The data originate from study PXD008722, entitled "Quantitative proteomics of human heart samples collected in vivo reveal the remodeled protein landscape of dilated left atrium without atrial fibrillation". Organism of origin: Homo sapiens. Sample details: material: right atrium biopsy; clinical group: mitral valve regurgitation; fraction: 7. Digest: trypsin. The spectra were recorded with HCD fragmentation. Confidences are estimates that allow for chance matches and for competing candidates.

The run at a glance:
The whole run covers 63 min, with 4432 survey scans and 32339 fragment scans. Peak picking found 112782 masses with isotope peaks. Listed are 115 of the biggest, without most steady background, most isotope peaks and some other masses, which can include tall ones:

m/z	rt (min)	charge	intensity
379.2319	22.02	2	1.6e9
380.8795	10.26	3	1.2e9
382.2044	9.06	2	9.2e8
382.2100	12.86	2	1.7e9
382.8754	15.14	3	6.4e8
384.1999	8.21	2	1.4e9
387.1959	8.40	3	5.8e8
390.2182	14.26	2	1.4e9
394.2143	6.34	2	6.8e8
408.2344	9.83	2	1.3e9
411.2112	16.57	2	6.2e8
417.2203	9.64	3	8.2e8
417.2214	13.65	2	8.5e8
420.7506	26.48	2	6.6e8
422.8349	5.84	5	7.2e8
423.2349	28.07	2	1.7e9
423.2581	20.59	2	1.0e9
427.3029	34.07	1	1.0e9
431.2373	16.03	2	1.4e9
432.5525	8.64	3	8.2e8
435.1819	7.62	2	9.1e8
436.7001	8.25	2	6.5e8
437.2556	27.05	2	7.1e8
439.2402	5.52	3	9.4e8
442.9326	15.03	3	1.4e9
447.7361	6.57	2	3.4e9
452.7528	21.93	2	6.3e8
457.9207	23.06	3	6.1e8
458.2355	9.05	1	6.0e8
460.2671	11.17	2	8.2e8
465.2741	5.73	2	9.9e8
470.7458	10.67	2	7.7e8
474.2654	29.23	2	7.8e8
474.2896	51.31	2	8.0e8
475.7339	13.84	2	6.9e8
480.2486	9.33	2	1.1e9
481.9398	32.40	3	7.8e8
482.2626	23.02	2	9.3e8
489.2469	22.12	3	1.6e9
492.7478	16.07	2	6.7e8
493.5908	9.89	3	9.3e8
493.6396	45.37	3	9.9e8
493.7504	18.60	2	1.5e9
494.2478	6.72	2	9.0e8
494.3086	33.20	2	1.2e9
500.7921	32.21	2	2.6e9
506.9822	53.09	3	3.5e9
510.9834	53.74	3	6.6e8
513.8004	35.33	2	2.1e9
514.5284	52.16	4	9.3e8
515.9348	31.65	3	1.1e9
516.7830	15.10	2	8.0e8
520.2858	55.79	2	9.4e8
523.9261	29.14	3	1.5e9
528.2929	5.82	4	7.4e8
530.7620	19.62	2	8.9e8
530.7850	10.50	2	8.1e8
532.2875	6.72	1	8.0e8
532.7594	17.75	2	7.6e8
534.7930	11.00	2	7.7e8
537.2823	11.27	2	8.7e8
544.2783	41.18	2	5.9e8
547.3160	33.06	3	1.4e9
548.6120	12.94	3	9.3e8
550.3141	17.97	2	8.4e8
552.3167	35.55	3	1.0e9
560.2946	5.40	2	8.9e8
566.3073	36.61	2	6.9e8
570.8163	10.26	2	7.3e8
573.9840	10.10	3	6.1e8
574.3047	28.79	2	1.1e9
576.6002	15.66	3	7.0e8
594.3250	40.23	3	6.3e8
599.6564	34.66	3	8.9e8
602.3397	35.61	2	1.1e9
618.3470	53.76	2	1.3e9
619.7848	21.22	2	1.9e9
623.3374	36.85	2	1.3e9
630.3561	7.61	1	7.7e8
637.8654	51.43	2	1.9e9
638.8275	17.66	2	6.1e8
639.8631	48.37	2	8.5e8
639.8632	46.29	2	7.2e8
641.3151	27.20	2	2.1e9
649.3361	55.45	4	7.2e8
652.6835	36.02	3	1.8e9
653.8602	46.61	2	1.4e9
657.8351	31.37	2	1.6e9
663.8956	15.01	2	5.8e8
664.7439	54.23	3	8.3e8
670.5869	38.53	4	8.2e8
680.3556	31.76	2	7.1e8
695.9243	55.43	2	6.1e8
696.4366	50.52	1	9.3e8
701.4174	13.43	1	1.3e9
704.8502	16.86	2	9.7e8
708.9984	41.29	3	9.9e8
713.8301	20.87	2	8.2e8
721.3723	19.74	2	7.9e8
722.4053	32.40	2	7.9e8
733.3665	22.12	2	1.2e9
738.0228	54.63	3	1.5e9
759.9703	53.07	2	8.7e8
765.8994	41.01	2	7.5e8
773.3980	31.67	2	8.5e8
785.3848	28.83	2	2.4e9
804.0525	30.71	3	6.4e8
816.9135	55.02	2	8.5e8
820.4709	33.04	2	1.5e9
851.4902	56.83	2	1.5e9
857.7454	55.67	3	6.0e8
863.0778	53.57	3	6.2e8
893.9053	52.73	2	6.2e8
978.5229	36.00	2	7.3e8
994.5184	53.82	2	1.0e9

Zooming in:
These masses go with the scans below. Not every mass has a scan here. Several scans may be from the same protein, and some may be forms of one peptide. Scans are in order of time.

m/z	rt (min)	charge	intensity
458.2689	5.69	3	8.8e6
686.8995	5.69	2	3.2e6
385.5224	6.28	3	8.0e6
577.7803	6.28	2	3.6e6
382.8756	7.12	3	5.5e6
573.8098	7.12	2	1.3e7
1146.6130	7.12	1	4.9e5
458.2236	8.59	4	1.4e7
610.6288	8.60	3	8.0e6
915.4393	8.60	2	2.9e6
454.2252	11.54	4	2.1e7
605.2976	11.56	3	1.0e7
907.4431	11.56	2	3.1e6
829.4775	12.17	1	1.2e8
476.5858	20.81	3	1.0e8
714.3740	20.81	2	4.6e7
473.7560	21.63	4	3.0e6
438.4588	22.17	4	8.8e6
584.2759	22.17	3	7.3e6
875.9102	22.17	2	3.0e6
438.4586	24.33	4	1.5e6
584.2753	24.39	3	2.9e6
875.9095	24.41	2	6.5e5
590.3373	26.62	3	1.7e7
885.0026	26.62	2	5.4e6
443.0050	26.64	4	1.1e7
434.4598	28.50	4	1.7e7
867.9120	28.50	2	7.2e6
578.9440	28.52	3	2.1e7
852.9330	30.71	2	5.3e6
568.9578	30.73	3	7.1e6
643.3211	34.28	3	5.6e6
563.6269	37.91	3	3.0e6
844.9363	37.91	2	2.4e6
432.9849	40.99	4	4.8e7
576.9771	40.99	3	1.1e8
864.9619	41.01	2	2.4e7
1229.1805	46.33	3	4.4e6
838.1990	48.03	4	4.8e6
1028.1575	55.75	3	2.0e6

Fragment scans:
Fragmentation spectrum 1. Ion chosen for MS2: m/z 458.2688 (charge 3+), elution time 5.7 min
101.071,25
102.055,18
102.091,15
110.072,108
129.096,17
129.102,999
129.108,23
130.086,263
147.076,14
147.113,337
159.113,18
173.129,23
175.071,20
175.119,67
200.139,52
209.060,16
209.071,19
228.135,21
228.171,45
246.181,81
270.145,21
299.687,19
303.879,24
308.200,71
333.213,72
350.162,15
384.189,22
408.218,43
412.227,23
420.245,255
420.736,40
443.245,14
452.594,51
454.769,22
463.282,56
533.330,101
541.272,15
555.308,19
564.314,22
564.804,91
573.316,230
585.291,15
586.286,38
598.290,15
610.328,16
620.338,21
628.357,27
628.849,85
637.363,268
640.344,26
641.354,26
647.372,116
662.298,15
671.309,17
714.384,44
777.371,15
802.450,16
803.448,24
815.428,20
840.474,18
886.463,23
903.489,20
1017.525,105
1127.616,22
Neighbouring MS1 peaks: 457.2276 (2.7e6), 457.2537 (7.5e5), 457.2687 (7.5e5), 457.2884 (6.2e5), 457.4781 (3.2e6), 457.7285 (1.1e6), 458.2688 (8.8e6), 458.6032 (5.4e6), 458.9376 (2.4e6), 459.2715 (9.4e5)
What it could be:
1. VKKNQQNISSVK: 0.99
Source protein: Nebulette (NEBL, O76041)
Annotated peaks:
  147.113 y1 +K
  246.181 y2 +V
  333.213 y3 +S
  420.245 y4 +S
  533.330 y5 +I
  647.372 y6 +N
  903.489 y8 +QQ
  1017.525 y9 +N
  573.316 y10++ +K
  637.363 y11++ +K
  228.171 b2 +VK
  299.687 b5++ +KNQ
  840.474 b7 +QN
  420.736 b7++
  1127.616 b10 +ISS
  564.314 b10++
  129.102 y1-H2O
  130.086 y1-NH3
  886.463 y8-NH3
  443.245 y8-H2O++
  564.804 y10-NH3++
  628.357 y11-H2O++
  628.849 y11-NH3++
  412.227 b7-NH3++
  555.308 b10-H2O++
  452.594 precursor-NH3+++
  147.076 internal SS-CO
  175.071 internal SS
  200.139 internal NI-CO
  228.135 internal NI
  101.071 Q immonium

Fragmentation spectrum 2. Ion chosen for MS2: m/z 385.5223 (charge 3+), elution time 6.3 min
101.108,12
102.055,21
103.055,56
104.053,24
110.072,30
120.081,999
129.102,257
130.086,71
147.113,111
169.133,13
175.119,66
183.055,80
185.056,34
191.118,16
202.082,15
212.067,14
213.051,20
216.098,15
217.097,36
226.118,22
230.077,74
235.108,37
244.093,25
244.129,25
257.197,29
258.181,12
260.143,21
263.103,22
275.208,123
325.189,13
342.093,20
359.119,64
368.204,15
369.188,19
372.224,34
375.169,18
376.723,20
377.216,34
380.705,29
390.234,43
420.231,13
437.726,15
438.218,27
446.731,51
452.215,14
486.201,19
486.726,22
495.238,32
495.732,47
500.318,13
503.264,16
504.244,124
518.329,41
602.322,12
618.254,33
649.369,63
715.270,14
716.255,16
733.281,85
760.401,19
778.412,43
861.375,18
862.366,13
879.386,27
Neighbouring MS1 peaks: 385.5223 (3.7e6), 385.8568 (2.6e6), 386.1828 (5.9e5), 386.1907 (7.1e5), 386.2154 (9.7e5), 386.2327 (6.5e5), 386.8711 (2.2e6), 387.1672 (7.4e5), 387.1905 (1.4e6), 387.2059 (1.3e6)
What it could be:
1. FDNEMKDKK: 0.99
Source protein: Nebulette (NEBL, O76041)
Annotated peaks:
  147.113 y1 +K
  275.208 y2 +K
  390.234 y3 +D
  518.329 y4 +K
  649.369 y5 +M
  325.189 y5++
  778.412 y6 +E
  260.143 y6+++
  446.731 y7++ +N
  504.244 y8++ +D
  263.103 b2 +FD
  129.102 y1-H2O
  130.086 y1-NH3
  257.197 y2-H2O
  258.181 y2-NH3
  372.224 y3-H2O
  500.318 y4-H2O
  760.401 y6-H2O
  380.705 y6-H2O++
  437.726 y7-H2O++
  438.218 y7-NH3++
  495.238 y8-H2O++
  495.732 y8-NH3++
  235.108 a2
  202.082 internal DN-CO
  216.098 internal NE-CO
  230.077 internal DN
  244.093 internal NE
  244.129 internal KD
  359.119 internal DNE
  375.169 internal MKD
  503.264 internal MKDK
  101.108 K immonium
  102.055 E immonium
  104.053 M immonium
  120.081 F immonium

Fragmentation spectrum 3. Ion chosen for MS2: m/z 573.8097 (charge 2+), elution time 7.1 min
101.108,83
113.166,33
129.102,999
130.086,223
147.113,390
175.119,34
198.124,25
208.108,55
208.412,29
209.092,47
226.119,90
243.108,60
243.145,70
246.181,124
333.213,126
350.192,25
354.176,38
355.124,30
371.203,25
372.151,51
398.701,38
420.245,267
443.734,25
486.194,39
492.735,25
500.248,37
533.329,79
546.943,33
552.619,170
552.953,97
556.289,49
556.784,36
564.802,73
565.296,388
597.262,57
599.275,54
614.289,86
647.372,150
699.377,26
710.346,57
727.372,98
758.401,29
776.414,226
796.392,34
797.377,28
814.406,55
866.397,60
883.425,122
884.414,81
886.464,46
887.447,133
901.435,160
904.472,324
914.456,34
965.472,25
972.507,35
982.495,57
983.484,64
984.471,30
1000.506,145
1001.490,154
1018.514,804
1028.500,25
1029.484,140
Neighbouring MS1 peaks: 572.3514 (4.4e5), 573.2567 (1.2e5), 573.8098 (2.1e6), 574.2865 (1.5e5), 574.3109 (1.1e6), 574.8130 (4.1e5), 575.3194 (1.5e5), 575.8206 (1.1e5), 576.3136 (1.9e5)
What it could be:
1. KNQENISSVK: 0.99
Source protein: Nebulette (NEBL, O76041)
Annotated peaks:
  147.113 y1 +K
  246.181 y2 +V
  333.213 y3 +S
  420.245 y4 +S
  533.329 y5 +I
  647.372 y6 +N
  776.414 y7 +E
  904.472 y8 +Q
  1018.514 y9 +N
  243.145 b2 +KN
  371.203 b3 +Q
  500.248 b4 +E
  614.289 b5 +N
  727.372 b6 +I
  814.406 b7 +S
  901.435 b8 +S
  1000.506 b9 +V
  129.102 y1-H2O
  130.086 y1-NH3
  758.401 y7-H2O
  886.464 y8-H2O
  887.447 y8-NH3
  443.734 y8-H2O++
  1001.490 y9-NH3
  226.119 b2-NH3
  354.176 b3-NH3
  597.262 b5-NH3
  710.346 b6-NH3
  796.392 b7-H2O
  797.377 b7-NH3
  398.701 b7-H2O++
  883.425 b8-H2O
  884.414 b8-NH3
  982.495 b9-H2O
  983.484 b9-NH3
  101.108 a1
  699.377 a6
  972.507 a9
  564.802 precursor-H2O++
  565.296 precursor-NH3++
  243.108 internal NQ
  372.151 internal NQE
  486.194 internal NQEN

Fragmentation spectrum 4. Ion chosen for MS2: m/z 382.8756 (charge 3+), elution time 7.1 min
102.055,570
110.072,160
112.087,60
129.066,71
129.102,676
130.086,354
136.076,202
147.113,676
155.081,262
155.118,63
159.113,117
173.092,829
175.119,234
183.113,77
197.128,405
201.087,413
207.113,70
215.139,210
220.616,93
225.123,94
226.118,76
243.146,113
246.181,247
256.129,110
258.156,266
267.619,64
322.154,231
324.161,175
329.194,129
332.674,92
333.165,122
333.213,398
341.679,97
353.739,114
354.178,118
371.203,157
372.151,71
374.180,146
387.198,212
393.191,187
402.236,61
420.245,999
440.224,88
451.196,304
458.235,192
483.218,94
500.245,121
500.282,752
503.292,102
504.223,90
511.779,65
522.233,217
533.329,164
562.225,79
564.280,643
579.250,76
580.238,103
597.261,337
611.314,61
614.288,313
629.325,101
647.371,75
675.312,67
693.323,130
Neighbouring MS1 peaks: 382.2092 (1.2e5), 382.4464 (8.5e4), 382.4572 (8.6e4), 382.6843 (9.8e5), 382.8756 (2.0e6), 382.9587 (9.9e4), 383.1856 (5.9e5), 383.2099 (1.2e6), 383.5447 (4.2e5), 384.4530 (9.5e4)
Same neutral mass as scan 3, at another charge and at about the same time. Shared peaks include scan 3's b4, b5, y1, y2, y3, y4, y5 and y6.
What it could be:
1. KNQENISSVK: 0.99
Source protein: Nebulette (NEBL, O76041)
Annotated peaks:
  147.113 y1 +K
  246.181 y2 +V
  333.213 y3 +S
  420.245 y4 +S
  533.329 y5 +I
  647.371 y6 +N
  243.146 b2 +KN
  371.203 b3 +Q
  500.245 b4 +E
  614.288 b5 +N
  129.102 y1-H2O
  130.086 y1-NH3
  402.236 y4-H2O
  226.118 b2-NH3
  354.178 b3-NH3
  483.218 b4-NH3
  597.261 b5-NH3
  372.151 internal NQE
  102.055 E immonium

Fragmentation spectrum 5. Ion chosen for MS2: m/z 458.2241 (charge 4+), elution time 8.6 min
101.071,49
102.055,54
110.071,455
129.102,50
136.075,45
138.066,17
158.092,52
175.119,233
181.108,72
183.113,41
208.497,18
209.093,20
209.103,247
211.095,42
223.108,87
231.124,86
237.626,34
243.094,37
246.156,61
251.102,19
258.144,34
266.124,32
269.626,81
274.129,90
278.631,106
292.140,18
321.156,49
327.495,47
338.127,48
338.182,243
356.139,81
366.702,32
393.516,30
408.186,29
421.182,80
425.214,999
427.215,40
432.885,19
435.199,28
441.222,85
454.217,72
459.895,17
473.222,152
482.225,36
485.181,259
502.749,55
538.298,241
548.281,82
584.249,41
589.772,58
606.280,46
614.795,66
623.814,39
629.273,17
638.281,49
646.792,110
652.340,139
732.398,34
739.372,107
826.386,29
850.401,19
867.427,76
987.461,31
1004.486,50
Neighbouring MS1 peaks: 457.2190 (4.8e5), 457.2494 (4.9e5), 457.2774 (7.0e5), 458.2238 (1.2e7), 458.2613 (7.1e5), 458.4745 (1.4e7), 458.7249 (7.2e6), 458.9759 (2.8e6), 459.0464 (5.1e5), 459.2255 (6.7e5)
What it could be:
1. HAM[Oxidation]EVNKHQSNISYR: 0.99
Source protein: Nebulette (NEBL, O76041)
Annotated peaks:
  175.119 y1 +R
  338.182 y2 +Y
  425.214 y3 +S
  538.298 y4 +I
  652.340 y5 +N
  739.372 y6 +S
  867.427 y7 +Q
  1004.486 y8 +H
  502.749 y8++
  623.814 y10++ +NK
  209.103 b2 +HA
  356.139 b3 +M[Oxidation]
  485.181 b4 +E
  243.094 b4++
  584.249 b5 +V
  826.386 b7 +NK
  482.225 b8++ +H
  589.772 b10++ +QS
  393.516 b10+++
  646.792 b11++ +N
  158.092 y1-NH3
  321.156 y2-NH3
  408.186 y3-NH3
  850.401 y7-NH3
  987.461 y8-NH3
  292.140 b3-CH4SO
  338.127 b3-H2O
  421.182 b4-CH4SO
  473.222 b8-H2O++
  638.281 b11-NH3++
  181.108 a2
  223.108 internal SY-CO
  251.102 internal SY
  266.124 internal HQ
  101.071 Q immonium
  102.055 E immonium
  110.071 H immonium
  136.075 Y immonium

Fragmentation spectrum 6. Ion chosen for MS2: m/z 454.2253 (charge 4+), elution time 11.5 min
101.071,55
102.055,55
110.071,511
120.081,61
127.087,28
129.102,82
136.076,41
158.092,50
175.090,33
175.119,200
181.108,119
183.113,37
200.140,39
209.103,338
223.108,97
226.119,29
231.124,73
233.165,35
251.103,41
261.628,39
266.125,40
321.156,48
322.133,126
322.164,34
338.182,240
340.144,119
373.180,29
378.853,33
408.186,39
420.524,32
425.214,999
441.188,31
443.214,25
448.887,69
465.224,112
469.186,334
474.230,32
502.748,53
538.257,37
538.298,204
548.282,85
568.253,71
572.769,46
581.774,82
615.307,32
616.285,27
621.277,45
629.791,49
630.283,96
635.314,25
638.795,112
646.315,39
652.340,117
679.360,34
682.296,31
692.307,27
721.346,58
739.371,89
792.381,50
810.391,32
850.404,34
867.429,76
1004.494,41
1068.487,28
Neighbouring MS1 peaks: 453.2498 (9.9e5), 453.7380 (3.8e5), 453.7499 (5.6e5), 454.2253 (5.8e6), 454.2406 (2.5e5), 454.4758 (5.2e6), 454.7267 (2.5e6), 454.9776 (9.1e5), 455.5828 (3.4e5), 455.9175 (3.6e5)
Against scan 5, the neutral mass is about 16.00 Da lighter. Recurring here: that scan's y2, y3, y4, y5, y6, y7, y8 and y8++. Shifted by that mass, divided by the ion's charge: that scan's b3 to 340.144, b4 to 469.186, b5 to 568.253, b7 to 810.391, b8++ to 474.230.
What it could be:
1. HAMEVNKHQSNISYR: 0.99
Source protein: Nebulette (NEBL, O76041)
Annotated peaks:
  175.119 y1 +R
  338.182 y2 +Y
  425.214 y3 +S
  538.298 y4 +I
  652.340 y5 +N
  739.371 y6 +S
  867.429 y7 +Q
  1004.494 y8 +H
  502.748 y8++
  209.103 b2 +HA
  340.144 b3 +M
  469.186 b4 +E
  568.253 b5 +V
  682.296 b6 +N
  810.391 b7 +K
  474.230 b8++ +H
  538.257 b9++ +Q
  581.774 b10++ +S
  638.795 b11++ +N
  158.092 y1-NH3
  321.156 y2-NH3
  408.186 y3-NH3
  635.314 y5-NH3
  850.404 y7-NH3
  615.307 y10-NH3++
  322.133 b3-H2O
  792.381 b7-H2O
  465.224 b8-H2O++
  572.769 b10-H2O++
  629.791 b11-H2O++
  630.283 b11-NH3++
  181.108 a2
  441.188 a4
  223.108 internal SY-CO
  251.103 internal SY
  266.125 internal HQ
  101.071 Q immonium
  102.055 E immonium
  110.071 H immonium
  136.076 Y immonium

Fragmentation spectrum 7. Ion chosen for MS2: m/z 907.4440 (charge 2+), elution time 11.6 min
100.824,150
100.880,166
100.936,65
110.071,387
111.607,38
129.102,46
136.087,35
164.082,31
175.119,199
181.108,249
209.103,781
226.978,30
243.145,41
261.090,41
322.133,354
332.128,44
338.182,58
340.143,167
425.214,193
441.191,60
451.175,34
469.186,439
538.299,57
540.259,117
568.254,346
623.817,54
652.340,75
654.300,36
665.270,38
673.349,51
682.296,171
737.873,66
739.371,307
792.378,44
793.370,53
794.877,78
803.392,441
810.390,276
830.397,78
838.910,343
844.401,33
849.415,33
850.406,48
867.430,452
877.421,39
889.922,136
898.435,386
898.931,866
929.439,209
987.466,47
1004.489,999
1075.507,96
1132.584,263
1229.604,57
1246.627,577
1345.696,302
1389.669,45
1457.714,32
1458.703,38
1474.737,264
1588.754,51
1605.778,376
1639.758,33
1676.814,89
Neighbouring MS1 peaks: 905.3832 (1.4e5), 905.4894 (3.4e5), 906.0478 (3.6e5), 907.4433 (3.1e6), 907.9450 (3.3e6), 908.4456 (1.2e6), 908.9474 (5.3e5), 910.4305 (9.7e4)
The same neutral mass as scan 6, in a different charge state and at about the same time. Recurring here: scan 6's y1, y2, y3, y4, y5, y6, y7 and y8.
What it could be:
1. HAMEVNKHQSNISYR: 0.99
Source protein: Nebulette (NEBL, O76041)
Annotated peaks:
  175.119 y1 +R
  338.182 y2 +Y
  425.214 y3 +S
  538.299 y4 +I
  652.340 y5 +N
  739.371 y6 +S
  867.430 y7 +Q
  1004.489 y8 +H
  1132.584 y9 +K
  1246.627 y10 +N
  623.817 y10++
  1345.696 y11 +V
  673.349 y11++
  1474.737 y12 +E
  737.873 y12++
  1605.778 y13 +M
  803.392 y13++
  1676.814 y14 +A
  838.910 y14++
  209.103 b2 +HA
  340.143 b3 +M
  469.186 b4 +E
  568.254 b5 +V
  682.296 b6 +N
  810.390 b7 +K
  1075.507 b9 +HQ
  1389.669 b12 +SNI
  1639.758 b14 +SY
  849.415 y7-H2O
  850.406 y7-NH3
  987.466 y8-NH3
  1229.604 y10-NH3
  1457.714 y12-NH3
  1588.754 y13-NH3
  794.877 y13-NH3++
  830.397 y14-NH3++
  322.133 b3-H2O
  451.175 b4-H2O
  665.270 b6-NH3
  792.378 b7-H2O
  793.370 b7-NH3
  929.439 b8-H2O
  181.108 a2
  441.191 a4
  540.259 a5
  654.300 a6
  898.435 precursor-H2O++
  898.931 precursor-NH3++
  243.145 internal NK
  261.090 internal ME
  332.128 internal AME
  110.071 H immonium

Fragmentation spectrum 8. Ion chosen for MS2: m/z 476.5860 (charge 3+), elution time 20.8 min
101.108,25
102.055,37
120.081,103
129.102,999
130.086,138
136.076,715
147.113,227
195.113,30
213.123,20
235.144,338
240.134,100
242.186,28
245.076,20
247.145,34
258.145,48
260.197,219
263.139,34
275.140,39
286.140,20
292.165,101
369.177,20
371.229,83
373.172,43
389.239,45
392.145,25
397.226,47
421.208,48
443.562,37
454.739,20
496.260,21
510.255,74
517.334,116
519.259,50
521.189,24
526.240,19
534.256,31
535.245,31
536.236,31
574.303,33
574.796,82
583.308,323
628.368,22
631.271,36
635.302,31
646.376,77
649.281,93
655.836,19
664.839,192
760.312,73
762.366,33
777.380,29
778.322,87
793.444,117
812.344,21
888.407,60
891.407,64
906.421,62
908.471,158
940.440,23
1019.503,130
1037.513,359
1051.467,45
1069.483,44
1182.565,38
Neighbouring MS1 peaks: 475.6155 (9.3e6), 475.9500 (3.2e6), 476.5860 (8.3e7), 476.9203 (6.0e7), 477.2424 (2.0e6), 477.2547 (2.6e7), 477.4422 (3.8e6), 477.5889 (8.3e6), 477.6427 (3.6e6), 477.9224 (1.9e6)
What it could be:
1. VYKEDFEKEIK: 0.99
Source protein: Nebulette (NEBL, O76041)
Annotated peaks:
  147.113 y1 +K
  260.197 y2 +I
  389.239 y3 +E
  517.334 y4 +K
  646.376 y5 +E
  793.444 y6 +F
  397.226 y6++
  908.471 y7 +D
  454.739 y7++
  1037.513 y8 +E
  519.259 y8++
  583.308 y9++ +K
  664.839 y10++ +Y
  443.562 y10+++
  263.139 b2 +VY
  635.302 b5 +KED
  129.102 y1-H2O
  130.086 y1-NH3
  242.186 y2-H2O
  371.229 y3-H2O
  628.368 y5-H2O
  1019.503 y8-H2O
  510.255 y8-H2O++
  574.303 y9-H2O++
  574.796 y9-NH3++
  655.836 y10-H2O++
  235.144 a2
  240.134 internal KE-H2O
  245.076 internal ED
  258.145 internal KE
  292.165 internal YK
  373.172 internal KED
  392.145 internal EDF
  421.208 internal YKE
  521.189 internal EDFE
  534.256 internal FEKE
  536.236 internal YKED
  101.108 K immonium
  102.055 E immonium
  120.081 F immonium
  136.076 Y immonium

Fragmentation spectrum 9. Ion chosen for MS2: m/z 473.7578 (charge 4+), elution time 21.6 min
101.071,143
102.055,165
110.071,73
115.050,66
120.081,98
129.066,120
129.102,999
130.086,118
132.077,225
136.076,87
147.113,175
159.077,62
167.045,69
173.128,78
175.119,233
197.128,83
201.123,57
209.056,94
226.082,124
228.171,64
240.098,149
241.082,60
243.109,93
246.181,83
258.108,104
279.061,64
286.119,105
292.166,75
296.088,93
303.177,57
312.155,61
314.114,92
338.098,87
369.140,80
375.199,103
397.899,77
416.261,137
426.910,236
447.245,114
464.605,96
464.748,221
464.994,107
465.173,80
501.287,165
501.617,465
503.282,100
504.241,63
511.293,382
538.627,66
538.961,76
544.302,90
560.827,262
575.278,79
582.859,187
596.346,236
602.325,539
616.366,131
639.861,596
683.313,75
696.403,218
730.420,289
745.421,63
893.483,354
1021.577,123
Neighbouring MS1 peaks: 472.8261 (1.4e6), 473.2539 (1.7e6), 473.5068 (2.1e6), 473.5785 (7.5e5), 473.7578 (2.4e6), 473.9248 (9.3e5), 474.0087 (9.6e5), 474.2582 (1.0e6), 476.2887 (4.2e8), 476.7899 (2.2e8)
What it could be:
1. NQEQLSAVKYKGELQR as its M+1 isotope: 0.99
Source protein: Nebulette (NEBL, O76041)
Annotated peaks:
  175.119 y1 +R
  303.177 y2 +Q
  416.261 y3 +L
  602.325 y5 +GE
  730.420 y6 +K
  893.483 y7 +Y
  447.245 y7++
  1021.577 y8 +K
  511.293 y8++
  560.827 y9++ +V
  596.346 y10++ +A
  397.899 y10+++
  639.861 y11++ +S
  426.910 y11+++
  696.403 y12++ +L
  464.605 y12+++
  243.109 b2 +NQ
  226.082 b2-NH3
  159.077 internal SA
  173.128 internal LS-CO
  201.123 internal LS
  228.171 internal VK
  240.098 internal QE-H2O
  258.108 internal QE
  292.166 internal KY
  101.071 Q immonium
  102.055 E immonium
  136.076 Y immonium

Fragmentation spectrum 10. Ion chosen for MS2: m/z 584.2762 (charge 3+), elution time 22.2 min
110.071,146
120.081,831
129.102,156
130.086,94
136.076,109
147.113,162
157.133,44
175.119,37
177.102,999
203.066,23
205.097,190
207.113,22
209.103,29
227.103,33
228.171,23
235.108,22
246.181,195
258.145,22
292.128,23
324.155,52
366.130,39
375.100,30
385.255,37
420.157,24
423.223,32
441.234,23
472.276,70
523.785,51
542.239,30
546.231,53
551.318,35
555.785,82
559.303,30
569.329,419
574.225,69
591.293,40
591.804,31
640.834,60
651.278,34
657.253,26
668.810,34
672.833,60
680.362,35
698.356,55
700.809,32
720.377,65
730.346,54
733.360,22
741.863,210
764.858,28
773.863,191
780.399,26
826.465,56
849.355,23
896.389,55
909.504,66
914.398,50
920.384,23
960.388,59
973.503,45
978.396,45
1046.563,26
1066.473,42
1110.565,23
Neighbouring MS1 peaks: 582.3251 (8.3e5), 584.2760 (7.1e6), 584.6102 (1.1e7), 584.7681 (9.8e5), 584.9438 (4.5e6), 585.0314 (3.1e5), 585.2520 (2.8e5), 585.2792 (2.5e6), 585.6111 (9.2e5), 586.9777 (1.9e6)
What it could be:
1. GFSDYAHM[Oxidation]KEPPEVK: 0.99
Source protein: Nebulette (NEBL, O76041)
Annotated peaks:
  147.113 y1 +K
  246.181 y2 +V
  472.276 y4 +PE
  569.329 y5 +P
  826.465 y7 +KE
  973.503 y8 +M[Oxidation]
  1110.565 y9 +H
  555.785 y9++
  672.833 y11++ +YA
  730.346 y12++ +D
  773.863 y13++ +S
  205.097 b2 +GF
  292.128 b3 +S
  129.102 y1-H2O
  130.086 y1-NH3
  228.171 y2-H2O
  551.318 y5-H2O
  680.362 y6-H2O
  909.504 y8-CH4SO
  1046.563 y9-CH4SO
  523.785 y9-CH4SO++
  640.834 y11-CH4SO++
  741.863 y13-CH4SO++
  764.858 y13-H2O++
  177.102 a2
  203.066 internal SD
  207.113 internal FS-CO
  209.103 internal AH
  227.103 internal EP
  235.108 internal FS
  258.145 internal KE
  324.155 internal EPP
  366.130 internal SDY
  423.223 internal PPEV
  542.239 internal HM[Oxidation]KE
  110.071 H immonium
  120.081 F immonium
  136.076 Y immonium

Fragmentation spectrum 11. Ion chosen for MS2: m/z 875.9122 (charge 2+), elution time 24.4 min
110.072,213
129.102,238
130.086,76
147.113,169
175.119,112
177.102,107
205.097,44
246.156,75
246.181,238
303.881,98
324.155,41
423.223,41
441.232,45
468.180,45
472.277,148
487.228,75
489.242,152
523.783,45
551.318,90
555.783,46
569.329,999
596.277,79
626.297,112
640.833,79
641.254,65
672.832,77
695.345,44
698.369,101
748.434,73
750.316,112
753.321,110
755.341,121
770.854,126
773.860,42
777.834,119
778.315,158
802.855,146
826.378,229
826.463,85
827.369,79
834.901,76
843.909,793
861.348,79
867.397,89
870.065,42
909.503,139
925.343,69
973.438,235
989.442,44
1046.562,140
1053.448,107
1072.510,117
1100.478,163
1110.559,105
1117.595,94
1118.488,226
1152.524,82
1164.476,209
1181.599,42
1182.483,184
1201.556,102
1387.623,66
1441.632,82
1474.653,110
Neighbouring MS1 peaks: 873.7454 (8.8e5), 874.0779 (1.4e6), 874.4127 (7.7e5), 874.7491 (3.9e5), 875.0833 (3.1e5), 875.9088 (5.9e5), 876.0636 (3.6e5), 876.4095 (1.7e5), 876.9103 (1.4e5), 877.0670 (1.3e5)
The same neutral mass as scan 10, in a different charge state, but 2 min later. The peaks in common include scan 10's y2, y4, y5, y7, y9, y9++, y11++ and y13++.
What it could be:
1. GFSDYAHM[Oxidation]KEPPEVK: 0.99
Source protein: Nebulette (NEBL, O76041)
Annotated peaks:
  147.113 y1 +K
  246.181 y2 +V
  472.277 y4 +PE
  569.329 y5 +P
  698.369 y6 +E
  826.463 y7 +K
  1110.559 y9 +HM[Oxidation]
  555.783 y9++
  1181.599 y10 +A
  672.832 y11++ +Y
  773.860 y13++ +SD
  205.097 b2 +GF
  641.254 b6
  778.315 b7 +H
  925.343 b8 +M[Oxidation]
  1053.448 b9 +K
  1182.483 b10 +E
  753.321 b13++ +PPE
  802.855 b14++ +V
  129.102 y1-H2O
  130.086 y1-NH3
  551.318 y5-H2O
  909.503 y8-CH4SO
  1046.562 y9-CH4SO
  523.783 y9-CH4SO++
  1117.595 y10-CH4SO
  640.833 y11-CH4SO++
  861.348 b8-CH4SO
  989.442 b9-CH4SO
  1118.488 b10-CH4SO
  1164.476 b10-H2O
  1441.632 b13-CH4SO
  177.102 a2
  750.316 a7
  843.909 precursor-CH4SO++
  867.397 precursor-NH3++
  324.155 internal EPP
  423.223 internal PPEV
  110.072 H immonium

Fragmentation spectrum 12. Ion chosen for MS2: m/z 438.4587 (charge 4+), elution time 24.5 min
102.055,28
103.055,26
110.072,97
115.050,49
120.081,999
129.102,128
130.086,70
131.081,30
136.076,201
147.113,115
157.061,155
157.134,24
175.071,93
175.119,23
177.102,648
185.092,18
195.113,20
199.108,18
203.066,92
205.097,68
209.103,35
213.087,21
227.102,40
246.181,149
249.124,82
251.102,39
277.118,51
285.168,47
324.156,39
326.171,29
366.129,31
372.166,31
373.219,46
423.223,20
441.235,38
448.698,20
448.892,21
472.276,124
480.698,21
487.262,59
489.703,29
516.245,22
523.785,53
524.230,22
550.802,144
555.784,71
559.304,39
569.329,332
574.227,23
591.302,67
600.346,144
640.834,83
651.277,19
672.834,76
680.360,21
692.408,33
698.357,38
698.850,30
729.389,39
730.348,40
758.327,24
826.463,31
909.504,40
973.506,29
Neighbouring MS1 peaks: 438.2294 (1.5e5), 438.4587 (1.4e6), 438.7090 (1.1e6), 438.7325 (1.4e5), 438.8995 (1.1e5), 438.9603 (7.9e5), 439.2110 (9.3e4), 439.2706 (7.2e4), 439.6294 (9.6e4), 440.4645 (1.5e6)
The same neutral mass as scan 10, at another charge, but 2 min later. The peaks in common include scan 10's y2, y4, y5, y7, y8, y9++, y11++ and y12++.
What it could be:
1. GFSDYAHM[Oxidation]KEPPEVK: 0.99
Source protein: Nebulette (NEBL, O76041)
Annotated peaks:
  147.113 y1 +K
  246.181 y2 +V
  472.276 y4 +PE
  569.329 y5 +P
  285.168 y5++
  826.463 y7 +KE
  973.506 y8 +M[Oxidation]
  555.784 y9++ +H
  591.302 y10++ +A
  672.834 y11++ +Y
  448.892 y11+++
  730.348 y12++ +D
  516.245 y13+++ +S
  205.097 b2 +GF
  129.102 y1-H2O
  130.086 y1-NH3
  680.360 y6-H2O
  909.504 y8-CH4SO
  523.785 y9-CH4SO++
  559.304 y10-CH4SO++
  640.834 y11-CH4SO++
  177.102 a2
  175.071 internal SD-CO
  195.113 internal PP
  199.108 internal EP-CO
  203.066 internal SD
  209.103 internal AH
  227.102 internal EP
  324.156 internal EPP
  326.171 internal PEV
  366.129 internal SDY
  372.166 internal YAH
  423.223 internal PPEV
  102.055 E immonium
  110.072 H immonium
  120.081 F immonium
  136.076 Y immonium

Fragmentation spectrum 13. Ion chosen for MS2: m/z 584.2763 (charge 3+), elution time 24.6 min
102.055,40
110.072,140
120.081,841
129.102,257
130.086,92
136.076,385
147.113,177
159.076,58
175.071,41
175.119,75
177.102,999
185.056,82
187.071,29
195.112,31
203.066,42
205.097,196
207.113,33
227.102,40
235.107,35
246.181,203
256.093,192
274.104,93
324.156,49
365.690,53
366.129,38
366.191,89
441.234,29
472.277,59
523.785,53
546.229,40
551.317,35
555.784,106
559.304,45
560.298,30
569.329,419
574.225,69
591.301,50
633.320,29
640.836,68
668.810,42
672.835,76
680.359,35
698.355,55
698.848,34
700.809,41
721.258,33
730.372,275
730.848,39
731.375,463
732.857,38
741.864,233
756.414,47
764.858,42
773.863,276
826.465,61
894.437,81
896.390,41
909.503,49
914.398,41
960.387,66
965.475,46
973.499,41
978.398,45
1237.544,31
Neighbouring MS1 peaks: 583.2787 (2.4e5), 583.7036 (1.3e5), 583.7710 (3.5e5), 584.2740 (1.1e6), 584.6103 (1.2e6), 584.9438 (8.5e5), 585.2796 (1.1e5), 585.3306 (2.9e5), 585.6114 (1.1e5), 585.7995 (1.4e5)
The same precursor as scan 10, but 2 min later. Recurring here: scan 10's y2, y4, y5, y7, y8, y9++, y11++ and y13++.
What it could be:
1. GFSDYAHM[Oxidation]KEPPEVK: 0.99
Source protein: Nebulette (NEBL, O76041)
Annotated peaks:
  147.113 y1 +K
  246.181 y2 +V
  472.277 y4 +PE
  569.329 y5 +P
  826.465 y7 +KE
  973.499 y8 +M[Oxidation]
  555.784 y9++ +H
  591.301 y10++ +A
  672.835 y11++ +Y
  773.863 y13++ +SD
  205.097 b2 +GF
  129.102 y1-H2O
  130.086 y1-NH3
  551.317 y5-H2O
  680.359 y6-H2O
  909.503 y8-CH4SO
  523.785 y9-CH4SO++
  559.304 y10-CH4SO++
  640.836 y11-CH4SO++
  741.864 y13-CH4SO++
  764.858 y13-H2O++
  177.102 a2
  175.071 internal SD-CO
  185.056 internal SD-H2O
  195.112 internal PP
  203.066 internal SD
  207.113 internal FS-CO
  227.102 internal EP
  235.107 internal FS
  324.156 internal EPP
  366.129 internal SDY
  102.055 E immonium
  110.072 H immonium
  120.081 F immonium
  136.076 Y immonium

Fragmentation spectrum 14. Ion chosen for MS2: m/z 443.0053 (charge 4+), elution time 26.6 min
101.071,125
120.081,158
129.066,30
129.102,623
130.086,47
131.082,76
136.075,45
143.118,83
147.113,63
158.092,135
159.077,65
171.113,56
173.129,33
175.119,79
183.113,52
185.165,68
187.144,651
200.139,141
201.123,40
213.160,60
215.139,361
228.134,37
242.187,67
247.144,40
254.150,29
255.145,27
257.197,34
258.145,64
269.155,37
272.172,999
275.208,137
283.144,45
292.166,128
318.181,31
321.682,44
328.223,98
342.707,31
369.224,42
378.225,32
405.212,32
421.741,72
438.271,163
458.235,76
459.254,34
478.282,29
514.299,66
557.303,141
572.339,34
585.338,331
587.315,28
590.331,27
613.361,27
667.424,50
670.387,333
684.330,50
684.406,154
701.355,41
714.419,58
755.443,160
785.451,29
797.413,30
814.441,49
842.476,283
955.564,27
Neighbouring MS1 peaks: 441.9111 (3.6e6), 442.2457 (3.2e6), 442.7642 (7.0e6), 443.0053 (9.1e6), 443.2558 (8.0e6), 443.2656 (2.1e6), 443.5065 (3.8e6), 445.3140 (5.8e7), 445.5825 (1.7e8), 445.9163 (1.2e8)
What it could be:
1. IKTTQQNISAVFYKK: 0.99
Source protein: Nebulette (NEBL, O76041)
Annotated peaks:
  147.113 y1 +K
  275.208 y2 +K
  438.271 y3 +Y
  585.338 y4 +F
  684.406 y5 +V
  342.707 y5++
  755.443 y6 +A
  378.225 y6++
  842.476 y7 +S
  421.741 y7++
  955.564 y8 +I
  478.282 y8++
  242.187 b2 +IK
  572.339 b5 +TTQ
  814.441 b7 +QN
  129.102 y1-H2O
  130.086 y1-NH3
  257.197 y2-H2O
  590.331 y10-H2O++
  797.413 b7-NH3
  258.145 internal SAV
  318.181 internal AVF
  405.212 internal SAVF
  459.254 internal KTTQ
  101.071 Q immonium
  120.081 F immonium
  136.075 Y immonium
Likely co-fragmented peptide: TLLVADPR (2+, m/z 442.76): y1 175.119, b2 215.139, y2 272.172, b3 328.223, y4 458.235, y5 557.303, y6 670.387

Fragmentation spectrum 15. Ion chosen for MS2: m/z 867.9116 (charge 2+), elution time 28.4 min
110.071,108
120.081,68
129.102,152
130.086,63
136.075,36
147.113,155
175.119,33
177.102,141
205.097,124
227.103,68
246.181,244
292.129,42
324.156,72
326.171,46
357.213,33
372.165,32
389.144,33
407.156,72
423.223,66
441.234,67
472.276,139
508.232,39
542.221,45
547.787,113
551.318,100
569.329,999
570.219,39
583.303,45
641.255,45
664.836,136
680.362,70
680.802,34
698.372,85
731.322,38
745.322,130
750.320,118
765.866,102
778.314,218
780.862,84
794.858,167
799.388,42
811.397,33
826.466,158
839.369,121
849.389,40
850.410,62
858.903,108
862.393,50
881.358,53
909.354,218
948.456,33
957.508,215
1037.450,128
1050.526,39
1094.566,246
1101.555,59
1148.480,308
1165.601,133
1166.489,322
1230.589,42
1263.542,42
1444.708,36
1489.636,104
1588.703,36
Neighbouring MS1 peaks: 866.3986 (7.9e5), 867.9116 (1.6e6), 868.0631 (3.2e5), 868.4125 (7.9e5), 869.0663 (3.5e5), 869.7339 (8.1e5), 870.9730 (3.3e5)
Against scan 12, the neutral mass is about 16.00 Da lighter. The peaks in common include scan 12's b2, y1, y2, y4, y5 and y7. Moved by the same mass, divided by the ion's charge: scan 12's y8 to 957.508, y9++ to 547.787, y10++ to 583.303, y11++ to 664.836.
What it could be:
1. GFSDYAHMKEPPEVK: 0.99
Source protein: Nebulette (NEBL, O76041)
Annotated peaks:
  147.113 y1 +K
  246.181 y2 +V
  472.276 y4 +PE
  569.329 y5 +P
  698.372 y6 +E
  826.466 y7 +K
  957.508 y8 +M
  1094.566 y9 +H
  547.787 y9++
  1165.601 y10 +A
  583.303 y10++
  664.836 y11++ +Y
  765.866 y13++ +SD
  205.097 b2 +GF
  292.129 b3 +S
  407.156 b4 +D
  570.219 b5 +Y
  641.255 b6 +A
  778.314 b7 +H
  909.354 b8 +M
  1037.450 b9 +K
  1166.489 b10 +E
  1263.542 b11 +P
  680.802 b12++ +P
  1489.636 b13 +E
  745.322 b13++
  1588.703 b14 +V
  794.858 b14++
  129.102 y1-H2O
  130.086 y1-NH3
  357.213 y3-H2O
  551.318 y5-H2O
  680.362 y6-H2O
  389.144 b4-H2O
  1148.480 b10-H2O
  177.102 a2
  542.221 a5
  750.320 a7
  881.358 a8
  858.903 precursor-H2O++
  227.103 internal EP
  324.156 internal EPP
  326.171 internal PEV
  372.165 internal YAH
  423.223 internal PPEV
  110.071 H immonium
  120.081 F immonium
  136.075 Y immonium

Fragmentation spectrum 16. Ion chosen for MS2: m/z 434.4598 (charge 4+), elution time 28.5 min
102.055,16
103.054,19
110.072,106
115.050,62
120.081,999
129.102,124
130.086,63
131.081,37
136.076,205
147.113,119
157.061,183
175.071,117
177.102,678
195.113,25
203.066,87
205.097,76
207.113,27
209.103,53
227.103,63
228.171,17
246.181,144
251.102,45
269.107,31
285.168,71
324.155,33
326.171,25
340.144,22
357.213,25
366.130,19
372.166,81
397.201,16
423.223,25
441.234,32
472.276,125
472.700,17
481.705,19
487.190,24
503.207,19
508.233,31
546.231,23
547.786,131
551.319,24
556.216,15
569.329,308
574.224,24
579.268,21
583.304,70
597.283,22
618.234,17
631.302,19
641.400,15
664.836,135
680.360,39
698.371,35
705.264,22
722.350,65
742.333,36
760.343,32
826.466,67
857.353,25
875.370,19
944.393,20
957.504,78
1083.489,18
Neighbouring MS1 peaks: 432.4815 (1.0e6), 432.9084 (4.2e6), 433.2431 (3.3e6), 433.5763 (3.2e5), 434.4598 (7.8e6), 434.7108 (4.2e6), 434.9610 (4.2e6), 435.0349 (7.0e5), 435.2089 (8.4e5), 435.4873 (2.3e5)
The same neutral mass as scan 15, in a different charge state and at about the same time. Shared peaks include that scan's y4, y5, y6, y7, y8, y9++, y10++ and y11++.
What it could be:
1. GFSDYAHMKEPPEVK: 0.99
Source protein: Nebulette (NEBL, O76041)
Annotated peaks:
  147.113 y1 +K
  246.181 y2 +V
  472.276 y4 +PE
  569.329 y5 +P
  285.168 y5++
  698.371 y6 +E
  826.466 y7 +K
  957.504 y8 +M
  547.786 y9++ +H
  583.304 y10++ +A
  664.836 y11++ +Y
  722.350 y12++ +D
  205.097 b2 +GF
  129.102 y1-H2O
  130.086 y1-NH3
  228.171 y2-H2O
  357.213 y3-H2O
  551.319 y5-H2O
  680.360 y6-H2O
  177.102 a2
  175.071 internal SD-CO
  195.113 internal PP
  203.066 internal SD
  209.103 internal AH
  227.103 internal EP
  269.107 internal HM
  324.155 internal EPP
  326.171 internal PEV
  340.144 internal AHM
  366.130 internal SDY
  372.166 internal YAH
  397.201 internal HMK
  423.223 internal PPEV
  487.190 internal DYAH
  503.207 internal YAHM
  102.055 E immonium
  110.072 H immonium
  120.081 F immonium
  136.076 Y immonium

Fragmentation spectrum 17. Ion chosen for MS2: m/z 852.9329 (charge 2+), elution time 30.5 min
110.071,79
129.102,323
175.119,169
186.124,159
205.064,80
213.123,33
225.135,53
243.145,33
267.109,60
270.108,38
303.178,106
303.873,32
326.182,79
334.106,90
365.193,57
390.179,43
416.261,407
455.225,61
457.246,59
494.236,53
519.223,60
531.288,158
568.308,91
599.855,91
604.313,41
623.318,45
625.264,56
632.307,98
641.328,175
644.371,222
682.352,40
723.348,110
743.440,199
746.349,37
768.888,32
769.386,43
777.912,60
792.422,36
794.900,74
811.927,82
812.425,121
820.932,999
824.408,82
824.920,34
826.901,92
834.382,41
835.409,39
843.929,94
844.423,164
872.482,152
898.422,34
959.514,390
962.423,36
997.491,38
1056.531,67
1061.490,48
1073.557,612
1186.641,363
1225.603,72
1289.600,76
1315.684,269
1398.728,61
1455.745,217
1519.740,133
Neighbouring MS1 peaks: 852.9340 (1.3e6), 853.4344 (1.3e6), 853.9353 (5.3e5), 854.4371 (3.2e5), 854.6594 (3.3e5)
What it could be:
1. GKGM[Oxidation]ELNSEVLDIQR: 0.99
Source protein: Nebulette (NEBL, O76041)
Annotated peaks:
  175.119 y1 +R
  303.178 y2 +Q
  416.261 y3 +I
  531.288 y4 +D
  644.371 y5 +L
  743.440 y6 +V
  872.482 y7 +E
  959.514 y8 +S
  1073.557 y9 +N
  1186.641 y10 +L
  1315.684 y11 +E
  1519.740 y13 +GM[Oxidation]
  186.124 b2 +GK
  243.145 b3 +G
  390.179 b4 +M[Oxidation]
  519.223 b5 +E
  632.307 b6 +L
  746.349 b7 +N
  962.423 b9 +SE
  1061.490 b10 +V
  1289.600 b12 +LD
  1056.531 y9-NH3
  1398.728 y12-CH4SO
  723.348 y12-NH3++
  1455.745 y13-CH4SO
  225.135 b3-H2O
  326.182 b4-CH4SO
  455.225 b5-CH4SO
  568.308 b6-CH4SO
  682.352 b7-CH4SO
  769.386 b8-CH4SO
  898.422 b9-CH4SO
  997.491 b10-CH4SO
  1225.603 b12-CH4SO
  604.313 a6
  820.932 precursor-CH4SO++
  843.929 precursor-H2O++
  844.423 precursor-NH3++
  205.064 internal GM[Oxidation]
  334.106 internal GM[Oxidation]E

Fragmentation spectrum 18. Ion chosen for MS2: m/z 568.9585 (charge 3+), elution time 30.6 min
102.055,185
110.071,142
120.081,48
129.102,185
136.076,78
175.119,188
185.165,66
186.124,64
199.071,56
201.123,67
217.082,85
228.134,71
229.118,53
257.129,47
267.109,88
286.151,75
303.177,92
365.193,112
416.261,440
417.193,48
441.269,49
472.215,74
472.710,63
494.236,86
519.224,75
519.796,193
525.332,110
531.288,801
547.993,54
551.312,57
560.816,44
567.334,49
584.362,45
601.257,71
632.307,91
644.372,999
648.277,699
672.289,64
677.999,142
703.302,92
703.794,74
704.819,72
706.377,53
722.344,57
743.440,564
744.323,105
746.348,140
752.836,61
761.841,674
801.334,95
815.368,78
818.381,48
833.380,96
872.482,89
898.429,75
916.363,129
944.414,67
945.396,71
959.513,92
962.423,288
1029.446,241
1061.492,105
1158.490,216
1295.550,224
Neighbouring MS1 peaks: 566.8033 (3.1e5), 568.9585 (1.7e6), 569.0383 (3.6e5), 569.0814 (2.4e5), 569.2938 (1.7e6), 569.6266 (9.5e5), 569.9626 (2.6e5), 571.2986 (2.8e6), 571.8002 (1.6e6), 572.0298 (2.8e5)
Same neutral mass as scan 17, at another charge and at about the same time. The peaks in common include that scan's y1, y2, y3, y4, y5, y6, y7 and y8.
What it could be:
1. GKGM[Oxidation]ELNSEVLDIQR: 0.99
Source protein: Nebulette (NEBL, O76041)
Annotated peaks:
  175.119 y1 +R
  303.177 y2 +Q
  416.261 y3 +I
  531.288 y4 +D
  644.372 y5 +L
  743.440 y6 +V
  872.482 y7 +E
  959.513 y8 +S
  186.124 b2 +GK
  519.224 b5 +GM[Oxidation]E
  632.307 b6 +L
  746.348 b7 +N
  833.380 b8 +S
  417.193 b8++
  962.423 b9 +E
  1061.492 b10 +V
  286.151 y2-NH3
  815.368 b8-H2O
  898.429 b9-CH4SO
  944.414 b9-H2O
  945.396 b9-NH3
  472.710 b9-H2O++
  199.071 internal SE-H2O
  201.123 internal EV-CO
  217.082 internal SE
  228.134 internal LN
  229.118 internal EV
  441.269 internal VLDI
  102.055 E immonium

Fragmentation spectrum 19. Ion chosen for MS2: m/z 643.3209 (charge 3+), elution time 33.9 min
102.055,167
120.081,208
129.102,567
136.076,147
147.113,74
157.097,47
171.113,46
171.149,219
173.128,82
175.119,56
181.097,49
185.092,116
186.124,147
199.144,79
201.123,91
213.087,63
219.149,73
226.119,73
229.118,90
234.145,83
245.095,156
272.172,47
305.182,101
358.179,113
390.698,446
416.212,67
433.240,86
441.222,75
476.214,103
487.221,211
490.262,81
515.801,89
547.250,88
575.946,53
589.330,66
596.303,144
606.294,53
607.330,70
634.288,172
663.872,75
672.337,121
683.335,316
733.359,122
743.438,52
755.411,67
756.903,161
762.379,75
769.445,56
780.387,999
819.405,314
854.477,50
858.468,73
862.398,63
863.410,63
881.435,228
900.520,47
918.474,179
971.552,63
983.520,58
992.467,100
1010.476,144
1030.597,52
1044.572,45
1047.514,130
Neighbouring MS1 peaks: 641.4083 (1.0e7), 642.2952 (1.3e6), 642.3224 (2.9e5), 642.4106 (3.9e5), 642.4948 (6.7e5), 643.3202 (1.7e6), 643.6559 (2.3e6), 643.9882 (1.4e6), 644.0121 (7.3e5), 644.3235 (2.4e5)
What it could be:
1. GKPM[Oxidation]LEFVETPSYQASK: 0.99
Source protein: Nebulette (NEBL, O76041)
Annotated peaks:
  147.113 y1 +K
  234.145 y2 +S
  305.182 y3 +A
  433.240 y4 +Q
  596.303 y5 +Y
  683.335 y6 +S
  780.387 y7 +P
  390.698 y7++
  881.435 y8 +T
  441.222 y8++
  1010.476 y9 +E
  186.124 b2 +GK
  672.337 b6
  819.405 b7 +F
  918.474 b8 +V
  1047.514 b9 +E
  129.102 y1-H2O
  416.212 y4-NH3
  762.379 y7-H2O
  992.467 y9-H2O
  755.411 b7-CH4SO
  854.477 b8-CH4SO
  983.520 b9-CH4SO
  157.097 internal PS-CO
  185.092 internal PS
  201.123 internal VE-CO
  229.118 internal VE
  245.095 internal PM[Oxidation]
  358.179 internal PM[Oxidation]L
  476.214 internal PSYQ
  487.221 internal PM[Oxidation]LE
  547.250 internal PSYQA
  634.288 internal PM[Oxidation]LEF
  733.359 internal PM[Oxidation]LEFV
  102.055 E immonium
  120.081 F immonium
  136.076 Y immonium

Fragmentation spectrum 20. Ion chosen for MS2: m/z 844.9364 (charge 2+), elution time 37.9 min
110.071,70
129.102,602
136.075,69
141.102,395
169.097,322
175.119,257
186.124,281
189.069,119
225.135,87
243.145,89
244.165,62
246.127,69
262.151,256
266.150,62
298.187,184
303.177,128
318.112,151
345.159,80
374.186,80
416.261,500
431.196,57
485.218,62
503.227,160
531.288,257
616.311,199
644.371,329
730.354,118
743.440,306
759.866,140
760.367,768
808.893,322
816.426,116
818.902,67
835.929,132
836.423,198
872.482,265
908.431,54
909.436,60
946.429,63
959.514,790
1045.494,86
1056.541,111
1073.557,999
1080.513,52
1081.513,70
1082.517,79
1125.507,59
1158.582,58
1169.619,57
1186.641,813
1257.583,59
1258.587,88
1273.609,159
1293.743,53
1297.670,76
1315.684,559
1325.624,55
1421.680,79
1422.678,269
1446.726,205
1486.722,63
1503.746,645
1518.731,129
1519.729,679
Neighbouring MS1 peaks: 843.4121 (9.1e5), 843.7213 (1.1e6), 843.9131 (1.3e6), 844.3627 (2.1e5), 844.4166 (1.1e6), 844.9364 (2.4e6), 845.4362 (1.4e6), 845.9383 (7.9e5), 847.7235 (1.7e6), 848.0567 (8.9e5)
Compared with scan 17, the neutral mass is about 15.99 Da lighter. The peaks in common include scan 17's y4, y5, y6, y7, y8, y9, y10 and y11. Shifted by that mass: that scan's b4 to 374.186, b5 to 503.227, b6 to 616.311, b7 to 730.354, b9 to 946.429.
What it could be:
1. GKGMELNSEVLDIQR: 0.99
Source protein: Nebulette (NEBL, O76041)
Annotated peaks:
  175.119 y1 +R
  303.177 y2 +Q
  416.261 y3 +I
  531.288 y4 +D
  644.371 y5 +L
  743.440 y6 +V
  872.482 y7 +E
  959.514 y8 +S
  1073.557 y9 +N
  1186.641 y10 +L
  1315.684 y11 +E
  1446.726 y12 +M
  1503.746 y13 +G
  816.426 y14++ +K
  186.124 b2 +GK
  243.145 b3 +G
  374.186 b4 +M
  503.227 b5 +E
  616.311 b6 +L
  730.354 b7 +N
  946.429 b9 +SE
  1045.494 b10 +V
  1158.582 b11 +L
  1273.609 b12 +D
  1056.541 y9-NH3
  1169.619 y10-NH3
  1297.670 y11-H2O
  1486.722 y13-NH3
  169.097 b2-NH3
  225.135 b3-H2O
  485.218 b5-H2O
  835.929 precursor-H2O++
  836.423 precursor-NH3++
  189.069 internal GM
  318.112 internal GME
  431.196 internal GMEL

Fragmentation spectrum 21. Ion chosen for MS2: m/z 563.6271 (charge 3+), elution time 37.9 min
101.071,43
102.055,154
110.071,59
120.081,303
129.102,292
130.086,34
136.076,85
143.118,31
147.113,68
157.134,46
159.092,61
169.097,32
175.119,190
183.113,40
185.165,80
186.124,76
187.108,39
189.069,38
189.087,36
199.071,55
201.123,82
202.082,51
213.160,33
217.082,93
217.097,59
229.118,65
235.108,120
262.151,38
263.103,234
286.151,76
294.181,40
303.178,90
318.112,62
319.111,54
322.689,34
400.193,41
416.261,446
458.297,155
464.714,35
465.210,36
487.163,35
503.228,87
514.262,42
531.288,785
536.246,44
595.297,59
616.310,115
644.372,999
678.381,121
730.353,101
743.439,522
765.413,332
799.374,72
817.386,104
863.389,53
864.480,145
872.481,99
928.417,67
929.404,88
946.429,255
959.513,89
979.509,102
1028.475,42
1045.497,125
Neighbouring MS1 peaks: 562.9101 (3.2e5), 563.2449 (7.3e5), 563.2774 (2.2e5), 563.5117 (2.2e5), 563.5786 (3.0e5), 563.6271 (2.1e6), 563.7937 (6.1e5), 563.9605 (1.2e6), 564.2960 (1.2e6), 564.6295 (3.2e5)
Same neutral mass as scan 20, at another charge and at about the same time. Shared peaks include scan 20's y1, y2, y3, y4, y5, y6, y7 and y8.
What it could be:
1. GKGMELNSEVLDIQR: 0.98
Source protein: Nebulette (NEBL, O76041)
Annotated peaks:
  175.119 y1 +R
  303.178 y2 +Q
  416.261 y3 +I
  531.288 y4 +D
  644.372 y5 +L
  322.689 y5++
  743.439 y6 +V
  872.481 y7 +E
  959.513 y8 +S
  186.124 b2 +GK
  503.228 b5 +GME
  616.310 b6 +L
  730.353 b7 +N
  817.386 b8 +S
  946.429 b9 +E
  1045.497 b10 +V
  286.151 y2-NH3
  514.262 y4-NH3
  169.097 b2-NH3
  799.374 b8-H2O
  400.193 b8-H2O++
  928.417 b9-H2O
  929.404 b9-NH3
  464.714 b9-H2O++
  465.210 b9-NH3++
  1028.475 b10-NH3
  185.165 internal VL-CO
  189.069 internal GM
  189.087 internal SE-CO
  199.071 internal SE-H2O
  201.123 internal EV-CO
  202.082 internal NS
  213.160 internal VL
  217.082 internal SE
  229.118 internal EV
  318.112 internal GME
  101.071 Q immonium
  102.055 E immonium
Likely co-fragmented peptide: FDVSGYPTIK (2+, m/z 563.79): y1 147.113, b2 263.103, y4 458.297, y6 678.381, y7 765.413, y8 864.480, y9 979.509

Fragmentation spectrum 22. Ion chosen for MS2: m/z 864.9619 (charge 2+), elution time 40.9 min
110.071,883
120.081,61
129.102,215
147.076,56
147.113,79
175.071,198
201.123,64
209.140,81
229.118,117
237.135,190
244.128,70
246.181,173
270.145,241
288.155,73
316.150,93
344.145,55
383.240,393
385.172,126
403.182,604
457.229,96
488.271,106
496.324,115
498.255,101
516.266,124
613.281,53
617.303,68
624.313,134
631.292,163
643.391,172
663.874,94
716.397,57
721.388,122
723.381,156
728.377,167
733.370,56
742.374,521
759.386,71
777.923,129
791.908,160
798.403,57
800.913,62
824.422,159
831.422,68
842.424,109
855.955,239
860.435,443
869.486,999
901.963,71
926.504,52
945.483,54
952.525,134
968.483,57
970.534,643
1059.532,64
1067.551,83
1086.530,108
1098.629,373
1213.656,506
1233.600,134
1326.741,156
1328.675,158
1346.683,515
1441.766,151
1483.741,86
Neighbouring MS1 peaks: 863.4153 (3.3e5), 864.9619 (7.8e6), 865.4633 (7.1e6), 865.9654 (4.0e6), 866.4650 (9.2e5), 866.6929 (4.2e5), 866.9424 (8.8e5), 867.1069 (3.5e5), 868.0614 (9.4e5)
What it could be:
1. SSLDLDKTPEFLHVK: 0.99
Source protein: Nebulette (NEBL, O76041)
Annotated peaks:
  147.113 y1 +K
  246.181 y2 +V
  383.240 y3 +H
  496.324 y4 +L
  643.391 y5 +F
  869.486 y7 +PE
  970.534 y8 +T
  1098.629 y9 +K
  1213.656 y10 +D
  1326.741 y11 +L
  663.874 y11++
  1441.766 y12 +D
  721.388 y12++
  777.923 y13++ +L
  175.071 b2 +SS
  288.155 b3 +L
  403.182 b4 +D
  516.266 b5 +L
  631.292 b6 +D
  759.386 b7 +K
  860.435 b8 +T
  1086.530 b10 +PE
  1233.600 b11 +F
  617.303 b11++
  1346.683 b12 +L
  1483.741 b13 +H
  742.374 b13++
  791.908 b14++ +V
  129.102 y1-H2O
  952.525 y8-H2O
  270.145 b3-H2O
  385.172 b4-H2O
  498.255 b5-H2O
  613.281 b6-H2O
  842.424 b8-H2O
  1328.675 b12-H2O
  733.370 b13-H2O++
  147.076 a2
  488.271 a5
  855.955 precursor-H2O++
  201.123 internal SL
  209.140 internal HV-CO
  229.118 internal LD
  237.135 internal HV
  244.128 internal DK
  316.150 internal SLD
  344.145 internal DLD
  457.229 internal LDLD
  624.313 internal PEFLH
  723.381 internal PEFLHV
  110.071 H immonium
  120.081 F immonium

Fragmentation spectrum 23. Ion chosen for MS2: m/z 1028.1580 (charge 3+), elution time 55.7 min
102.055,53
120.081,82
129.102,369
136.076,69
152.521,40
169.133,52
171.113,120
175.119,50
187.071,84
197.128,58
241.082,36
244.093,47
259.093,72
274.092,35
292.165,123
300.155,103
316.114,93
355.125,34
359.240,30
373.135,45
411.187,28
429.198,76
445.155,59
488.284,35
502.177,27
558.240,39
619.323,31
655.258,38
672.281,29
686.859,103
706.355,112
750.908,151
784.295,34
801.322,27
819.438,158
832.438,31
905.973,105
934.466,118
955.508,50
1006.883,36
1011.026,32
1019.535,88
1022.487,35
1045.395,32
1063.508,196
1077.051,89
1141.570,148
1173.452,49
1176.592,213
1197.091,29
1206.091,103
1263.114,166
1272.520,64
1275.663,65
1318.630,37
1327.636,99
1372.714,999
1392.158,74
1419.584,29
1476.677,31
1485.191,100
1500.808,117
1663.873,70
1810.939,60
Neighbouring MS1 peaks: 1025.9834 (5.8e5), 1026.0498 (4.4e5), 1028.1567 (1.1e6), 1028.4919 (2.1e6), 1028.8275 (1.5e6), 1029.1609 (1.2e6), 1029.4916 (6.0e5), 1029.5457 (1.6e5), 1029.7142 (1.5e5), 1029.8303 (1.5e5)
What it could be:
1. IGEEENEEDQVFYKPVIEDLSMELAR: 0.99
Source protein: Nebulette (NEBL, O76041)
Annotated peaks:
  175.119 y1 +R
  359.240 y3 +LA
  488.284 y4 +E
  619.323 y5 +M
  706.355 y6 +S
  819.438 y7 +L
  934.466 y8 +D
  1063.508 y9 +E
  1176.592 y10 +I
  1275.663 y11 +V
  1372.714 y12 +P
  686.859 y12++
  1500.808 y13 +K
  750.908 y13++
  1663.873 y14 +Y
  832.438 y14++
  1810.939 y15 +F
  905.973 y15++
  955.508 y16++ +V
  1019.535 y17++ +Q
  1077.051 y18++ +D
  1141.570 y19++ +E
  1206.091 y20++ +E
  1263.114 y21++ +N
  1327.636 y22++ +E
  1392.158 y23++ +E
  1485.191 y25++ +GE
  171.113 b2 +IG
  300.155 b3 +E
  429.198 b4 +E
  558.240 b5 +E
  672.281 b6 +N
  801.322 b7 +E
  1045.395 b9 +ED
  1173.452 b10 +Q
  1272.520 b11 +V
  1419.584 b12 +F
  1011.026 y17-NH3++
  1197.091 y20-H2O++
  1318.630 y22-H2O++
  1476.677 y25-NH3++
  411.187 b4-H2O
  655.258 b6-NH3
  784.295 b7-NH3
  1022.487 precursor-NH3+++
  169.133 internal PV-CO
  187.071 internal GE
  197.128 internal PV
  241.082 internal EE-H2O
  244.093 internal EN
  259.093 internal EE
  292.165 internal YK
  316.114 internal GEE
  355.125 internal EEN-H2O
  373.135 internal EEN
  445.155 internal GEEE
  502.177 internal EEEN
  102.055 E immonium
  120.081 F immonium
  136.076 Y immonium

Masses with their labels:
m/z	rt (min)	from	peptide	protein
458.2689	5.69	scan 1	VKKNQQNISSVK	NEBL
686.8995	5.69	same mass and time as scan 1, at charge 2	VKKNQQNISSVK	NEBL
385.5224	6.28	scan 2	FDNEMKDKK	NEBL
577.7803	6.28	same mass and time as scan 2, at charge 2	FDNEMKDKK	NEBL
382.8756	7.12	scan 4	KNQENISSVK	NEBL
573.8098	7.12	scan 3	KNQENISSVK	NEBL
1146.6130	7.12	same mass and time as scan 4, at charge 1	KNQENISSVK	NEBL
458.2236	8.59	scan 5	HAM[Oxidation]EVNKHQSNISYR	NEBL
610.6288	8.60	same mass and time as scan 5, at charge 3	HAM[Oxidation]EVNKHQSNISYR	NEBL
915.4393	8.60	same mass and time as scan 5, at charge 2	HAM[Oxidation]EVNKHQSNISYR	NEBL
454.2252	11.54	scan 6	HAMEVNKHQSNISYR	NEBL
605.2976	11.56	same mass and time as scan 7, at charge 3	HAMEVNKHQSNISYR	NEBL
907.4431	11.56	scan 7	HAMEVNKHQSNISYR	NEBL
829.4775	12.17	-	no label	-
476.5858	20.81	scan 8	VYKEDFEKEIK	NEBL
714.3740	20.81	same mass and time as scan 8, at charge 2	VYKEDFEKEIK	NEBL
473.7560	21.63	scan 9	NQEQLSAVKYKGELQR as its M+1 isotope	NEBL
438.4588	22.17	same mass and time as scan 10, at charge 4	GFSDYAHM[Oxidation]KEPPEVK	NEBL
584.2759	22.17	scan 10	GFSDYAHM[Oxidation]KEPPEVK	NEBL
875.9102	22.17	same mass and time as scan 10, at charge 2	GFSDYAHM[Oxidation]KEPPEVK	NEBL
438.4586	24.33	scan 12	GFSDYAHM[Oxidation]KEPPEVK	NEBL
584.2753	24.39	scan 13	GFSDYAHM[Oxidation]KEPPEVK	NEBL
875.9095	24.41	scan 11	GFSDYAHM[Oxidation]KEPPEVK	NEBL
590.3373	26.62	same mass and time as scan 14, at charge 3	IKTTQQNISAVFYKK	NEBL
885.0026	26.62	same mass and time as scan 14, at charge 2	IKTTQQNISAVFYKK	NEBL
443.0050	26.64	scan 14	IKTTQQNISAVFYKK	NEBL
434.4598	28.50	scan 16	GFSDYAHMKEPPEVK	NEBL
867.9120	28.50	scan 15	GFSDYAHMKEPPEVK	NEBL
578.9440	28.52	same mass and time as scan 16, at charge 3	GFSDYAHMKEPPEVK	NEBL
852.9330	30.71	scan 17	GKGM[Oxidation]ELNSEVLDIQR	NEBL
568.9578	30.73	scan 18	GKGM[Oxidation]ELNSEVLDIQR	NEBL
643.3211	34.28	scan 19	GKPM[Oxidation]LEFVETPSYQASK	NEBL
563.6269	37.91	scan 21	GKGMELNSEVLDIQR	NEBL
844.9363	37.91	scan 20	GKGMELNSEVLDIQR	NEBL
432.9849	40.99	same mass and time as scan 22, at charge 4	SSLDLDKTPEFLHVK	NEBL
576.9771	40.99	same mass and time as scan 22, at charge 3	SSLDLDKTPEFLHVK	NEBL
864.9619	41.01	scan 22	SSLDLDKTPEFLHVK	NEBL
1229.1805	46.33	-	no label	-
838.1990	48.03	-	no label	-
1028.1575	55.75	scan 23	IGEEENEEDQVFYKPVIEDLSMELAR	NEBL

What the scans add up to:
- Scans 1, 2, 3, 4, 5, 6, 7, 8, 9, 10, 11, 12, 13, 14, 15, 16, 17, 18, 19, 20, 21, 22 and 23: 12 peptides of Nebulette (NEBL, O76041). These scans cover residues 18-43, 135-164, 235-243, 348-364, 374-384, 387-401, 422-436, 583-597, 614-625, 679-694 and 740-749 of its 1014 residues.